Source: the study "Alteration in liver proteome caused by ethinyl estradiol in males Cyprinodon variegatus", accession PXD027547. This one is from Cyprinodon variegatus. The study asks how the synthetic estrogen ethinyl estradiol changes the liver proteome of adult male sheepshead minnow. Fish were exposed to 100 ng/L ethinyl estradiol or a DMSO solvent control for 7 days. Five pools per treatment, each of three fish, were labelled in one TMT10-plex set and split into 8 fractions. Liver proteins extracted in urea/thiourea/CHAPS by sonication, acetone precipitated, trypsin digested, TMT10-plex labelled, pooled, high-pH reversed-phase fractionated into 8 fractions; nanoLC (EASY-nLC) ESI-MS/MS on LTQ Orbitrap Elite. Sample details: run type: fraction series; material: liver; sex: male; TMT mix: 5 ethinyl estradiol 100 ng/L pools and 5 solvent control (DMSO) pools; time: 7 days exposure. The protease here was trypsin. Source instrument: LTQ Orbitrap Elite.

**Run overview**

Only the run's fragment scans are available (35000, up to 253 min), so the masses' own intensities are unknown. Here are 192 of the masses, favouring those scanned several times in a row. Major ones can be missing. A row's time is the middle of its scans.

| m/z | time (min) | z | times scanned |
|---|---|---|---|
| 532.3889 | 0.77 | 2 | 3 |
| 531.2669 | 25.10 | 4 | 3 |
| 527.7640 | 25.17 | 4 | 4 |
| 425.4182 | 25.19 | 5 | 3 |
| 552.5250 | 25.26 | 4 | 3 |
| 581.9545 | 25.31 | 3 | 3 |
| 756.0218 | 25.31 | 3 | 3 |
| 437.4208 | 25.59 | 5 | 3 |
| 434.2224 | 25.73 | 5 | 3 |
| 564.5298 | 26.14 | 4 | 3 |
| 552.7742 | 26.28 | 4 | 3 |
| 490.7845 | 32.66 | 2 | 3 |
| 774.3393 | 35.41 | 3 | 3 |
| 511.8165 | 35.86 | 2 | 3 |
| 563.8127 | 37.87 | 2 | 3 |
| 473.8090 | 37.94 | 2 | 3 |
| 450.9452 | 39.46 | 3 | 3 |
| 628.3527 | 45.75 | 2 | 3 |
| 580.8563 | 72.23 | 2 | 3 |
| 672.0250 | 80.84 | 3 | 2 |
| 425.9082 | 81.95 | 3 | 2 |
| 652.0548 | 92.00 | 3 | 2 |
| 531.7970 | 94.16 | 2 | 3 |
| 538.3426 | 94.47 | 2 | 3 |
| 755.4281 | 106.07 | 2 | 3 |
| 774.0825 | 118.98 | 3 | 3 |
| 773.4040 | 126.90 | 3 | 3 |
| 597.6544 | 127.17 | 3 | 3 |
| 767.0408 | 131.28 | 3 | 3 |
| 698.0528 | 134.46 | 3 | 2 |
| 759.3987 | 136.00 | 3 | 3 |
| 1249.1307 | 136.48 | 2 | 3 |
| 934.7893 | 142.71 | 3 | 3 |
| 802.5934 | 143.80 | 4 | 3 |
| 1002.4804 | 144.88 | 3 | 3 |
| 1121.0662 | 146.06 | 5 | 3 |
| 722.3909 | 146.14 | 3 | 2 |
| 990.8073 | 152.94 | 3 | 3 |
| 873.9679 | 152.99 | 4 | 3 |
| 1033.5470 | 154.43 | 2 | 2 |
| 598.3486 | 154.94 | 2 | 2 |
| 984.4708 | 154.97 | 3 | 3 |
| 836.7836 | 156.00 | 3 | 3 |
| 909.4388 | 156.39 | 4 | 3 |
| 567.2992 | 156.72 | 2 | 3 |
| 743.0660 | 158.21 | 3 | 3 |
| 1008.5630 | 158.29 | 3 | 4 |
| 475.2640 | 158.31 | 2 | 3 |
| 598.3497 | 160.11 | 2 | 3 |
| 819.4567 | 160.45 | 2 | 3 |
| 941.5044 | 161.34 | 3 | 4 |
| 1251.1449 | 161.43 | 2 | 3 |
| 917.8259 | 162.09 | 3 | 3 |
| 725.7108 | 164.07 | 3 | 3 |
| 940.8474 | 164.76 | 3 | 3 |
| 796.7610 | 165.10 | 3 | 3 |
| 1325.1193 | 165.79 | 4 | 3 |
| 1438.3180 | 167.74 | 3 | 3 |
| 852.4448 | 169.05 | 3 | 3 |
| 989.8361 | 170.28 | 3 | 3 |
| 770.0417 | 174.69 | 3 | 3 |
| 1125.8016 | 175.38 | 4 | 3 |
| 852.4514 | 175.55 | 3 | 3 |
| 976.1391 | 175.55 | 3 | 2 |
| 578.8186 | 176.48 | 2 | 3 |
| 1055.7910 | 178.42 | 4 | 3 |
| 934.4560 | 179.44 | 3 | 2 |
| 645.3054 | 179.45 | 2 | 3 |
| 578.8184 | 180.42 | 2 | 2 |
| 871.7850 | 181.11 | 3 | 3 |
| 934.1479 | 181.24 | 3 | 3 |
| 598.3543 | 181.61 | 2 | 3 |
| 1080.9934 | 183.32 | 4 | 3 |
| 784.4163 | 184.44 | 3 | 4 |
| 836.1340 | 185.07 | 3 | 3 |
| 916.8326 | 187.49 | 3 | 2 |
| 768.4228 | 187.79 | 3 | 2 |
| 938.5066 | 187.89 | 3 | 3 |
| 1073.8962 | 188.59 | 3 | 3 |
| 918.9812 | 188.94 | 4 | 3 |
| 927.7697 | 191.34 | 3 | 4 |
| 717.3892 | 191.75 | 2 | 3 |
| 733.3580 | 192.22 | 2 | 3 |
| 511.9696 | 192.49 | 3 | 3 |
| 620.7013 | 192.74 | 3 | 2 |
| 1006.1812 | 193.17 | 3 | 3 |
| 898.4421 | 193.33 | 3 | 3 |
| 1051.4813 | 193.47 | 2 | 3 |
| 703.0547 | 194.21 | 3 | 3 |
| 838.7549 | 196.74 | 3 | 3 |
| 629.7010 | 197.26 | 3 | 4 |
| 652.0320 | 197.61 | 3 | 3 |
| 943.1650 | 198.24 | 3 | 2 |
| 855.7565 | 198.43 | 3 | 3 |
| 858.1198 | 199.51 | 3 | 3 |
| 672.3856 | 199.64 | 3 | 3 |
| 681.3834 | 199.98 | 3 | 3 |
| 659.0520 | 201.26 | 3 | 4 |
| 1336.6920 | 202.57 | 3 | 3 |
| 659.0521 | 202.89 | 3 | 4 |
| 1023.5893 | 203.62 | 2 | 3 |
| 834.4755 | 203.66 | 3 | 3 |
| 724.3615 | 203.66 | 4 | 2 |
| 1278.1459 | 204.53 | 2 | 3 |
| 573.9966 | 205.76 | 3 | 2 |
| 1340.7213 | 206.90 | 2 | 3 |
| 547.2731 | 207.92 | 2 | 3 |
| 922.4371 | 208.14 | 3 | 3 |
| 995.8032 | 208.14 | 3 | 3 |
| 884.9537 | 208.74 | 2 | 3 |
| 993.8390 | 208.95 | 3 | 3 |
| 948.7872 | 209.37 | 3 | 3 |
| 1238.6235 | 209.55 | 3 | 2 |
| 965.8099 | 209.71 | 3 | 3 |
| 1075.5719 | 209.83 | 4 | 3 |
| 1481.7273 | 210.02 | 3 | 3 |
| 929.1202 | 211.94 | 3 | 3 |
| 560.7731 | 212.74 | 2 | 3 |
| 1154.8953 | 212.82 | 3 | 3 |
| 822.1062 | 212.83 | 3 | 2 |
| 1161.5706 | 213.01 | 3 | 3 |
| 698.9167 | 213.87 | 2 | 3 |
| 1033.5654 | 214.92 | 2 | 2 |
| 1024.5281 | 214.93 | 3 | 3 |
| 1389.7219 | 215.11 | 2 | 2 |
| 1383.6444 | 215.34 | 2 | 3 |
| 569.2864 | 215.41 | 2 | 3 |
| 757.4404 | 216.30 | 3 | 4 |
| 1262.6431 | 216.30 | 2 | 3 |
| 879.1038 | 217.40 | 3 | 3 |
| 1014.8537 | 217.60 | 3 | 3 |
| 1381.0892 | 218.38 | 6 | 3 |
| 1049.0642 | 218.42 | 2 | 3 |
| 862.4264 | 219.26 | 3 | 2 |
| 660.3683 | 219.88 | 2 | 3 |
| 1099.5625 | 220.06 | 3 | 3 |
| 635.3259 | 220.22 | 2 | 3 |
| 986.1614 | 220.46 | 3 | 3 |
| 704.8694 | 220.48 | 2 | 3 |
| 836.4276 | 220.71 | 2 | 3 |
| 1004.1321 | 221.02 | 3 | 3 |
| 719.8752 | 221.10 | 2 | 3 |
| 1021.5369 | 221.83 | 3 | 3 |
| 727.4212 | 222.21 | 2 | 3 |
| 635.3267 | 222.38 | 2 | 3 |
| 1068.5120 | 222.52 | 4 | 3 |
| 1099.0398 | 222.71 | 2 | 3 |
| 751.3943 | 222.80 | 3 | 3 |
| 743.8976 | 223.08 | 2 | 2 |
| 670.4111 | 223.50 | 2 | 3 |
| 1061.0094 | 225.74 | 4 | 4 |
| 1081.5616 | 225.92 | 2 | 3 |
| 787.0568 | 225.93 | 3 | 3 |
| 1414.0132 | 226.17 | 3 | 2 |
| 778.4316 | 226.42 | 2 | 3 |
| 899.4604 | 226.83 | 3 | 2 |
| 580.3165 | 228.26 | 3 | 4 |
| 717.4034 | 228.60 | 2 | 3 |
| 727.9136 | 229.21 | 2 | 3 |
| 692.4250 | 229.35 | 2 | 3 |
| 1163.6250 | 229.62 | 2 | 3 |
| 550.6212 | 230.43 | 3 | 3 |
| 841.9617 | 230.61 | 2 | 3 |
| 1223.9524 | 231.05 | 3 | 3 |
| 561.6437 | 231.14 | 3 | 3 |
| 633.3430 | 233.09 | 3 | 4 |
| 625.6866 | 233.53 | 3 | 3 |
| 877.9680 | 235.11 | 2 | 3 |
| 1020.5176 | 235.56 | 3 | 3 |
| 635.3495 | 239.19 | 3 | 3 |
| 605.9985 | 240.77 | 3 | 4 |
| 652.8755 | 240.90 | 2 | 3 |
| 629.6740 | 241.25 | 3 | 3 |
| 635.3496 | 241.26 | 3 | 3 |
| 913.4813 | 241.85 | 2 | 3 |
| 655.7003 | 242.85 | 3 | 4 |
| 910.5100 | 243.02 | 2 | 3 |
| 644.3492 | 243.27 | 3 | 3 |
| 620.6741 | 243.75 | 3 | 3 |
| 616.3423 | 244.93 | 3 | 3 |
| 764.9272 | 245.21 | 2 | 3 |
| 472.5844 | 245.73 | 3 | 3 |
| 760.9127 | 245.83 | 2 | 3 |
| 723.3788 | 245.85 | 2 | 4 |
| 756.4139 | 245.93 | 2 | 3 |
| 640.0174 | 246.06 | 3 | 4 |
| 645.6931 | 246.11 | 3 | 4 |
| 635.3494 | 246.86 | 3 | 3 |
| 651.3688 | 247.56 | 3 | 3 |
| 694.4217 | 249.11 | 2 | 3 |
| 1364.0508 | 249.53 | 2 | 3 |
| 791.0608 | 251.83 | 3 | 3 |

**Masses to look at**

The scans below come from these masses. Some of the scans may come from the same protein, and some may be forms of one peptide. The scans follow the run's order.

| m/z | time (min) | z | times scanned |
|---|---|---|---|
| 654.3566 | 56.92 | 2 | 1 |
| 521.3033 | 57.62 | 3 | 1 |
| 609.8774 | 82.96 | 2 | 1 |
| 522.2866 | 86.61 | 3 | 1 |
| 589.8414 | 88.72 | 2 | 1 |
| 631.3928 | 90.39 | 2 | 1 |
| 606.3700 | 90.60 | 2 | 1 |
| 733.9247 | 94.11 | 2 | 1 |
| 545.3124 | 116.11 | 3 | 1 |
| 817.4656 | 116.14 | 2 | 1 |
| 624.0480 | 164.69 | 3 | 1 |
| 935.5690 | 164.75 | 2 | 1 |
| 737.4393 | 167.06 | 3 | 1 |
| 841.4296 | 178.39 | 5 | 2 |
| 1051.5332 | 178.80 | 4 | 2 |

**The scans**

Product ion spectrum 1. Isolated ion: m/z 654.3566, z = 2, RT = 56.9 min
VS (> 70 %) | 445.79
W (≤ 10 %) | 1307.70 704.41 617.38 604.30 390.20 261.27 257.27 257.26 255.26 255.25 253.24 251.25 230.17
Likeliest peptide: [TMT6plex]-C[Carbamidomethyl]VDSPGSK[TMT6plex] (prob. 90%)
Peak identities:
230.17,tag ion
604.30,b3
1307.70,prec
617.38,y4
704.41,y5
390.20,b1

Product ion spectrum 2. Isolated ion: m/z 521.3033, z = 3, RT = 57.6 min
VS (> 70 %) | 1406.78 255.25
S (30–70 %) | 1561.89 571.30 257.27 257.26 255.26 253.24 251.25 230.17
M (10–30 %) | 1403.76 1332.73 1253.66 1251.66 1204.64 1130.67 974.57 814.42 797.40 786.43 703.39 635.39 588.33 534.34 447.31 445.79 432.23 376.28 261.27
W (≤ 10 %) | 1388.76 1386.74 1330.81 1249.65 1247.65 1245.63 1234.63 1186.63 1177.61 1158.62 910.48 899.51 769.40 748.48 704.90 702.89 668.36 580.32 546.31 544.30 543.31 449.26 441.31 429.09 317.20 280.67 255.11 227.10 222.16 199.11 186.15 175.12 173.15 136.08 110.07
Likeliest peptide: [TMT6plex]-SDRPELTSAK[TMT6plex] (prob. 99%)
Peak identities:
1561.89,prec
571.30,b3-17
230.17,tag ion
635.39,y4
534.34,y3
797.40,b5-17
814.42,b5
376.28,y1
447.31,y2
432.23,b2
974.57,y7
786.43,a5
1130.67,y8
588.33,b3
668.36,b4-17
748.48,y5
1158.62,a9
317.20,b1
1186.63,b9
910.48,b6-17

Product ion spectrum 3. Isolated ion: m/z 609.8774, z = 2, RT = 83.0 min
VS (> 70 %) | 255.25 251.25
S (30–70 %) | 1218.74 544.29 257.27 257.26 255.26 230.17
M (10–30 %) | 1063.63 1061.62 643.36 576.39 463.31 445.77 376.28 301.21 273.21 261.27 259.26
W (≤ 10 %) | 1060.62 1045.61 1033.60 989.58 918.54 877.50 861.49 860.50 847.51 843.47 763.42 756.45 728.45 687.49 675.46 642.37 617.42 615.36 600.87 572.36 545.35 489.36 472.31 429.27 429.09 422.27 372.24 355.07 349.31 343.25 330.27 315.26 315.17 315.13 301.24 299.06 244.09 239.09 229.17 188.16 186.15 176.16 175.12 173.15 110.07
Likeliest peptide: [TMT6plex]-AQN[Deamidated]VLSK[TMT6plex] (prob. 99%)
Peak identities:
230.17,tag ion
1218.74,prec
544.29,b3
643.36,b4
463.31,y2
376.28,y1
301.21,b1
273.21,a1
576.39,y3
675.46,y4
756.45,b5
918.54,y6
615.36,a4
429.27,b2
843.47,b6
728.45,a5
600.87,prec-18^2+

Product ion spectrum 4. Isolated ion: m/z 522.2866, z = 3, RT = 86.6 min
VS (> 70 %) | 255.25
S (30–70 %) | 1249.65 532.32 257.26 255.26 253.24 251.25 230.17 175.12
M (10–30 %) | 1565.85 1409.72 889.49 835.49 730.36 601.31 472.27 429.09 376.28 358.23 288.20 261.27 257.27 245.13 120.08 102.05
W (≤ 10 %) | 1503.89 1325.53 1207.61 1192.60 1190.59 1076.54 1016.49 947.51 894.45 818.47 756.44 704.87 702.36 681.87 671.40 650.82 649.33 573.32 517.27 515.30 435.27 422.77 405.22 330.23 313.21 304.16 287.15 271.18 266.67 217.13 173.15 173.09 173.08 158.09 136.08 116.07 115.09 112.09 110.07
Likeliest peptide: [TMT6plex]-QNEEFRPFIR (prob. 99%)
Peak identities:
532.32,y4
175.12,y1
230.17,tag ion
120.08,Imm-F
835.49,y6
730.36,b4
601.31,b3
102.05,Imm-E
358.23,b1
472.27,b2
288.20,y2
702.36,a4
112.09,Imm-R-17
818.47,y6-17
515.30,y4-17
573.32,a3
671.40,y5-17
158.09,y1-17
266.67,y4^2+
330.23,a1
517.27,b6^2+
947.51,y7-17
435.27,y3
1190.59,y9-17
1207.61,y9
271.18,y2-17

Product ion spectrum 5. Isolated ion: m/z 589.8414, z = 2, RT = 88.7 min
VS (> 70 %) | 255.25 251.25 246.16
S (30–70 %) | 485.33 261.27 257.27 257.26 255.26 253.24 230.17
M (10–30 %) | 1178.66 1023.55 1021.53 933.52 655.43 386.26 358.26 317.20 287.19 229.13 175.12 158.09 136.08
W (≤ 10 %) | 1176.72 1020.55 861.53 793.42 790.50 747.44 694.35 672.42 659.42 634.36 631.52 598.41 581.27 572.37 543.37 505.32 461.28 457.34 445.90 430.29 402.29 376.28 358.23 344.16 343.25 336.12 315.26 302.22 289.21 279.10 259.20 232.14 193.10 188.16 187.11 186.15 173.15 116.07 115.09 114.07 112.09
Likeliest peptide: [TMT6plex]-GVVIGYDAR (prob. 99%)
Peak identities:
246.16,y2
230.17,tag ion
485.33,b3
175.12,y1
386.26,b2
655.43,b5
136.08,Imm-Y
287.19,b1
358.26,a2
158.09,y1-17
933.52,b7
229.13,y2-17
457.34,a3
598.41,b4
336.12,internal-GYD
581.27,y5
344.16,y3-17
694.35,y6
259.20,a1
793.42,y7
112.09,Imm-R-17

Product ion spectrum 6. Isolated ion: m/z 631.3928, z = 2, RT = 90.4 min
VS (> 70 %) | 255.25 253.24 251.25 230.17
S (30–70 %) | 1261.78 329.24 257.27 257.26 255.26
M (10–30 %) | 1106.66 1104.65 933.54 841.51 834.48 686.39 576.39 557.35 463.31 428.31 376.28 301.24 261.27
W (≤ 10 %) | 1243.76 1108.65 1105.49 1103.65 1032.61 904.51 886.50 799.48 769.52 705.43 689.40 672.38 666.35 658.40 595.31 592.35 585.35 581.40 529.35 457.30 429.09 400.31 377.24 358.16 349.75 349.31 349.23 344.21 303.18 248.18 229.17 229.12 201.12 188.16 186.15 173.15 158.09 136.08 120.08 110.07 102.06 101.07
Likeliest peptide: [TMT6plex]-VVEEISK[TMT6plex] (prob. 98%)
Peak identities:
230.17,tag ion
1261.78,prec
329.24,b1
686.39,b4
301.24,a1
463.31,y2
557.35,b3
933.54,y6
376.28,y1
576.39,y3
428.31,b2
834.48,y5
799.48,b5
658.40,a4
705.43,y4
400.31,a2
529.35,a3
358.16,internal-VEE
886.50,b6
344.21,y4-18^2+
102.06,Imm-E

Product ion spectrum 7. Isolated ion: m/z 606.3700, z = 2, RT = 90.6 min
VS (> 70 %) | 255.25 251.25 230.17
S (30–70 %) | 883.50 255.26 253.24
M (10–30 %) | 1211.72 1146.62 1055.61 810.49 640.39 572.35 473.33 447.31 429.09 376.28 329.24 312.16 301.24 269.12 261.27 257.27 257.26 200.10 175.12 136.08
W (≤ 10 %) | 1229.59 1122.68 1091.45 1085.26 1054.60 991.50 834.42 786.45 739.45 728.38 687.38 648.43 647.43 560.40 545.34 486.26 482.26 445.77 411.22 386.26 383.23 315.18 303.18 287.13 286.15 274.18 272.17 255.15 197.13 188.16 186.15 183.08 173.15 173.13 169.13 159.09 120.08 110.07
Likeliest peptide: [TMT6plex]-VPVDVAVQR (prob. 99%)
Peak identities:
230.17,tag ion
883.50,y8
301.24,a1
572.35,y5
640.39,b4
1211.72,prec
175.12,y1
329.24,b1
810.49,b6
687.38,y6
286.15,y2-17
786.45,y7
739.45,b5
303.18,y2

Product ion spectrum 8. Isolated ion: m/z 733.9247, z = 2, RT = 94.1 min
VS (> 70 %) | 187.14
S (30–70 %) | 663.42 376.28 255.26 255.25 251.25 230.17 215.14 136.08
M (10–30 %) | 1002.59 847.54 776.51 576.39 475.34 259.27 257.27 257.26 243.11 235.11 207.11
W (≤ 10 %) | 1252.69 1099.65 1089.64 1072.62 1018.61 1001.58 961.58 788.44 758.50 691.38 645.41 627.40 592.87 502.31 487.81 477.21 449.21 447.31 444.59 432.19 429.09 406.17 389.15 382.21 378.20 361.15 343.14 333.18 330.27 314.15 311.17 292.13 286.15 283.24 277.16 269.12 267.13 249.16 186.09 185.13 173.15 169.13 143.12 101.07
Likeliest peptide: TIYAGNALSTVK[TMT6plex] (prob. 99%)
Peak identities:
187.14,a2
663.42,y4
136.08,Imm-Y
376.28,y1
215.14,b2
230.17,tag ion
243.11,internal-AGN
576.39,y3
776.51,y5
475.34,y2
235.11,internal-YA
207.11,internal-YA-28
847.54,y6
314.15,internal-AGNA
1018.61,y8
378.20,b3
292.13,internal-YAG
1089.64,y9
186.09,internal-NA
406.17,internal-YAGN
645.41,y4-18
249.16,internal-IY-28
758.50,y5-18
277.16,internal-IY
961.58,y7
1001.58,y8-17
1072.62,y9-17
185.13,internal-AL

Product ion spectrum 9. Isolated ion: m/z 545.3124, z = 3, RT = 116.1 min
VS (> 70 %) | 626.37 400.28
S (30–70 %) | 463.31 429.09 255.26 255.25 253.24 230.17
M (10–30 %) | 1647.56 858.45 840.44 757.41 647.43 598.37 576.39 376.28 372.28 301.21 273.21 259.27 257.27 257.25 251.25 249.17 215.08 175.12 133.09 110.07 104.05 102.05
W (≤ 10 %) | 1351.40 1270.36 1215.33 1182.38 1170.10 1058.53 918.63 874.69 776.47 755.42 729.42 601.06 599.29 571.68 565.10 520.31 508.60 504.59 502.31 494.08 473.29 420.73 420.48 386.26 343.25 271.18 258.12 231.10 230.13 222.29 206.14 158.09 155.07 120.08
Likeliest peptide: [TMT6plex]-AVPEMTEALSK[TMT6plex] (prob. 99%)
Peak identities:
626.37,b4
400.28,b2
230.17,tag ion
463.31,y2
576.39,y3
376.28,y1
301.21,b1
102.05,Imm-E
104.05,Imm-M
647.43,y4
598.37,a4
757.41,b5
372.28,a2
840.44,b6-18
858.45,b6
273.21,a1
1058.53,b8
776.47,y5
729.42,a5
231.10,internal-TE

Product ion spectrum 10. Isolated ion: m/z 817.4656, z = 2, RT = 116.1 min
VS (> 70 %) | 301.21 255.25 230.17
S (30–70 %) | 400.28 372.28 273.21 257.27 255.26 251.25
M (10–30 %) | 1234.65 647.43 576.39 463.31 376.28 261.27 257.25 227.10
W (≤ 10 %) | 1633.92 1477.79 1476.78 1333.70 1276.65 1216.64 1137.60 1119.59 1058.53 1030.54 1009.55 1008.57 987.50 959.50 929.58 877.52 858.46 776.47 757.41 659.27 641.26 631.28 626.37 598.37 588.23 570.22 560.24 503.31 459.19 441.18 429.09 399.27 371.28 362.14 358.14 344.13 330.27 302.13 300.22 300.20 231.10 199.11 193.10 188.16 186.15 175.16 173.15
Same neutral mass as scan 9, in a different charge state and at about the same time. Shared peaks include that scan's b5, b6, b8, y1, y2, y3, y4 and y5.
Likeliest peptide: [TMT6plex]-AVPEMTEALSK[TMT6plex] (prob. 99%)
Peak identities:
301.21,b1
230.17,tag ion
400.28,b2
273.21,a1
372.28,a2
1234.65,y9
463.31,y2
227.10,internal-PE
376.28,y1
647.43,y4
576.39,y3
626.37,b4
877.52,y6
776.47,y5
1633.92,prec
987.50,b7
659.27,internal-PEMTEA
199.11,internal-PE-28
588.23,internal-PEMTE
358.14,internal-PEM
598.37,a4
1058.53,b8
459.19,internal-PEMT
1008.57,y7
1137.60,y8
757.41,b5
858.46,b6
959.50,a7
302.13,internal-TEA
231.10,internal-TE
362.14,internal-EMT
1119.59,y8-18
1216.64,y9-18
1030.54,a8
344.13,internal-EMT-18

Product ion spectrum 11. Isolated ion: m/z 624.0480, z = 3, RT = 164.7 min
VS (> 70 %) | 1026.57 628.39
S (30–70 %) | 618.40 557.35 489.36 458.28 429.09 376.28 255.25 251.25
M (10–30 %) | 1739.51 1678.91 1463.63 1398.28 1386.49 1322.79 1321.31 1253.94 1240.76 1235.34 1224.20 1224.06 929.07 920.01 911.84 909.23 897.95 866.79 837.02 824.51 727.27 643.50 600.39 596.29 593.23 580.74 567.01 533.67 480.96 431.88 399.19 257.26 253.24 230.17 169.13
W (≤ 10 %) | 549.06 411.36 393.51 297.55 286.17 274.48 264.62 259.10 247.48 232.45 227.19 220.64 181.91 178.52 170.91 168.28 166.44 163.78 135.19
Likeliest peptide: [TMT6plex]-LDVAPVSDIIEIK[TMT6plex] (prob. 99%)
Peak identities:
628.39,b4
1026.57,b8
376.28,y1
618.40,y3
489.36,y2
458.28,b2
557.35,b3
230.17,tag ion
399.19,internal-PVSD
824.51,b6
600.39,y3-18

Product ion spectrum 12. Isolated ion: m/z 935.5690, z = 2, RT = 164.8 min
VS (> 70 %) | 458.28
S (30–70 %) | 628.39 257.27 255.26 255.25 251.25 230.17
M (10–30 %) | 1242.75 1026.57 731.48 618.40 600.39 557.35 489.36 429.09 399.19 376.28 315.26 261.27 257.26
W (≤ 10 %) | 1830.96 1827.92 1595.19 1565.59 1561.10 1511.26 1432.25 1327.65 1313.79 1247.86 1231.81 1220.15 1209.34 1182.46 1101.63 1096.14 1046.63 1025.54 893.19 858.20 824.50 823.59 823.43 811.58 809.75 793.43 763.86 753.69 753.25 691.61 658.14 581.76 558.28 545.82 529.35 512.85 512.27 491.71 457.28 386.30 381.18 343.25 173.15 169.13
Same neutral mass as scan 11, in a different charge state and at about the same time. The peaks in common include scan 11's b2, b3, b4, b6, b8, y1, y2 and y3.
Likeliest peptide: [TMT6plex]-LDVAPVSDIIEIK[TMT6plex] (prob. 99%)
Peak identities:
458.28,b2
230.17,tag ion
628.39,b4
557.35,b3
399.19,internal-PVSD
1026.57,b8
376.28,y1
1242.75,y9
618.40,y3
315.26,a1
731.48,y4
489.36,y2
600.39,y3-18
529.35,a3
1313.79,y10
343.25,b1
1046.63,y7
824.50,b6
512.27,internal-PVSDI

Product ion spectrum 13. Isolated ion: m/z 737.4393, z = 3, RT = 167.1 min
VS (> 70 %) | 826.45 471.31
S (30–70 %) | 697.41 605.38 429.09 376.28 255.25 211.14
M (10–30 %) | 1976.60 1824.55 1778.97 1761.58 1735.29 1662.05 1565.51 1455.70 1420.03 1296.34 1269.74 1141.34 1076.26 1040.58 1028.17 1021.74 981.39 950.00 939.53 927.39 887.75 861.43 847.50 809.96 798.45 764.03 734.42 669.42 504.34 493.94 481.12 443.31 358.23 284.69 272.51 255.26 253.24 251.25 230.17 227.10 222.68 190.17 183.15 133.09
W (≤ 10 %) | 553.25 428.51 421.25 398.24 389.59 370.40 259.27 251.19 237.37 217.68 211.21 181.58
Likeliest peptide: [TMT6plex]-GALPEELTPLILETQK[TMT6plex] (prob. 99%)
Peak identities:
826.45,b6
471.31,b3
697.41,b5
605.38,y3
376.28,y1
939.53,b7
734.42,y4
847.50,y5
1040.58,b8
230.17,tag ion
358.23,b2
798.45,a6
504.34,y2
669.42,a5
443.31,a3

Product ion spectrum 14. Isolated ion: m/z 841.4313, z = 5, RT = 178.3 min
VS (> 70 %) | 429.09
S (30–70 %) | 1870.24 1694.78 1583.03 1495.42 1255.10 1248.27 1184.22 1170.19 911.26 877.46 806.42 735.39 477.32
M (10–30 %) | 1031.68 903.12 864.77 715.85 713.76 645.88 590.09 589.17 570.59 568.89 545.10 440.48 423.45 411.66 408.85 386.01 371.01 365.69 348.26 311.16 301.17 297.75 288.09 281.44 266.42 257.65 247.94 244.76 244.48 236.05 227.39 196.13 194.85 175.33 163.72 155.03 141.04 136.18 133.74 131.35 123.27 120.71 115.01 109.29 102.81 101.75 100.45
Likeliest peptide: [TMT6plex]-GTAFEAAPVGEGNAASEEVASTPPTGVSEWLEQNLTK[TMT6plex] (prob. 60%); alternatively another sequence or form (prob. 40%)
Peak identities:
477.32,y2
735.39,b5
806.42,b6
877.46,b7

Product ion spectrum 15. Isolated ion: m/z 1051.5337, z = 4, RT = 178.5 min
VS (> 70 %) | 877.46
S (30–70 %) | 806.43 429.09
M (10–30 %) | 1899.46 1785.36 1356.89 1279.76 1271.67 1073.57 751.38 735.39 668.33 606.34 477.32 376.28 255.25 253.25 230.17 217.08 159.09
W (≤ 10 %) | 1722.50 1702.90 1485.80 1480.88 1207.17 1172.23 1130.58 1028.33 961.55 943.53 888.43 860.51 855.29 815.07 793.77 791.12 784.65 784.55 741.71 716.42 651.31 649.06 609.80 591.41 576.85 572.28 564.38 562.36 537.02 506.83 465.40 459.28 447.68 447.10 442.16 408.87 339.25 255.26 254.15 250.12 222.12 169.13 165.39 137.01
Likeliest peptide: [TMT6plex]-GTAFEAAPVGEGNAASEEVASTPPTGVSEWLEQNLTK[TMT6plex] (prob. 90%)
Peak identities:
877.46,b7
806.43,b6
477.32,y2
735.39,b5
159.09,Imm-W
376.28,y1
1073.57,b9
230.17,tag ion
606.34,b4
217.08,internal-SE
459.28,b3
961.55,y6
254.15,internal-PVG
943.53,y6-18

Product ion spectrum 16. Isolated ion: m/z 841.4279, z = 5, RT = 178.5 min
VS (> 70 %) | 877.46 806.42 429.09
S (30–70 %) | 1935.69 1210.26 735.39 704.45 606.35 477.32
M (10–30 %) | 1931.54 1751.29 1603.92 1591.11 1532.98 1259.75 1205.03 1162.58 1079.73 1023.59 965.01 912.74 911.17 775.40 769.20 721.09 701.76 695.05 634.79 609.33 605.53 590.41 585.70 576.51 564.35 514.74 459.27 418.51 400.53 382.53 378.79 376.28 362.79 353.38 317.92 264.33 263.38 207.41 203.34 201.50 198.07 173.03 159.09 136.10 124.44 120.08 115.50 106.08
Same neutral mass as scan 15, in a different charge state and at about the same time. The peaks in common include that scan's b3, b4, b5, b6, b7, y1 and y2.
Likeliest peptide: [TMT6plex]-GTAFEAAPVGEGNAASEEVASTPPTGVSEWLEQNLTK[TMT6plex] (prob. 90%)
Peak identities:
806.42,b6
877.46,b7
735.39,b5
477.32,y2
704.45,y4
606.35,b4
459.27,b3
159.09,Imm-W
376.28,y1
590.41,y3
120.08,Imm-F

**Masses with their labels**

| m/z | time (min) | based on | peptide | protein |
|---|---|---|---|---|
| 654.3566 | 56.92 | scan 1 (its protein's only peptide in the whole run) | [TMT6plex]-C[Carbamidomethyl]VDSPGSK[TMT6plex] | Mitochondrial import inner membrane translocase subunit (A0A3Q2DRZ1) (rests on one peptide) |
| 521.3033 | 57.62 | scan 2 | [TMT6plex]-SDRPELTSAK[TMT6plex] | Electron transfer flavoprotein subunit alpha (A0A3Q2D5N0) |
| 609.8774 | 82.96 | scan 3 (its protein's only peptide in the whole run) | [TMT6plex]-AQN[Deamidated]VLSK[TMT6plex] | Plectin a (A0A3Q2EA17) (rests on one peptide) |
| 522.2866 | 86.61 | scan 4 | [TMT6plex]-QNEEFRPFIR | Protein RER1 (A0A3Q2G9I0) |
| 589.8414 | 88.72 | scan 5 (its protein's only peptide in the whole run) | [TMT6plex]-GVVIGYDAR | Phosphoglucomutase 2 (A0A3Q2G2J3) (rests on one peptide) |
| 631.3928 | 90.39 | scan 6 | [TMT6plex]-VVEEISK[TMT6plex] | Electron transfer flavoprotein subunit alpha (A0A3Q2D5N0) |
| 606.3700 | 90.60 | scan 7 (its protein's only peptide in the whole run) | [TMT6plex]-VPVDVAVQR | Plectin a (A0A3Q2EA17) (rests on one peptide) |
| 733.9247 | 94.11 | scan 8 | TIYAGNALSTVK[TMT6plex] | Electron transfer flavoprotein subunit alpha (A0A3Q2D5N0) |
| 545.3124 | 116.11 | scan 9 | [TMT6plex]-AVPEMTEALSK[TMT6plex] | Electron transfer flavoprotein subunit alpha (A0A3Q2D5N0) |
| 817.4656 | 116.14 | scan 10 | [TMT6plex]-AVPEMTEALSK[TMT6plex] | Electron transfer flavoprotein subunit alpha (A0A3Q2D5N0) |
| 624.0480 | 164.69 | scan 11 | [TMT6plex]-LDVAPVSDIIEIK[TMT6plex] | Electron transfer flavoprotein subunit alpha (A0A3Q2D5N0) |
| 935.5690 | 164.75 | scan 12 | [TMT6plex]-LDVAPVSDIIEIK[TMT6plex] | Electron transfer flavoprotein subunit alpha (A0A3Q2D5N0) |
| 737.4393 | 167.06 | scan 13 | [TMT6plex]-GALPEELTPLILETQK[TMT6plex] | Electron transfer flavoprotein subunit alpha (A0A3Q2D5N0) |
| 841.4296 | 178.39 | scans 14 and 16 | [TMT6plex]-GTAFEAAPVGEGNAASEEVASTPPTGVSEWLEQNLTK[TMT6plex] | Electron transfer flavoprotein subunit alpha (A0A3Q2D5N0) |
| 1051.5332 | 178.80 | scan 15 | [TMT6plex]-GTAFEAAPVGEGNAASEEVASTPPTGVSEWLEQNLTK[TMT6plex] | Electron transfer flavoprotein subunit alpha (A0A3Q2D5N0) |

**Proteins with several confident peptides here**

- Scans 2, 6, 8, 9, 10, 11, 12, 13, 15 and 16: 7 peptides of Electron transfer flavoprotein subunit alpha (A0A3Q2D5N0). These scans cover residues 105-111, 128-143, 169-181, 189-200, 212-258 and 364-374 of its 374 residues. Scan 14 may belong here too.
- Scans 3 and 7: 2 peptides of Plectin a (A0A3Q2EA17). These scans cover residues 1820-1826 and 3244-3252 of its 4290 residues.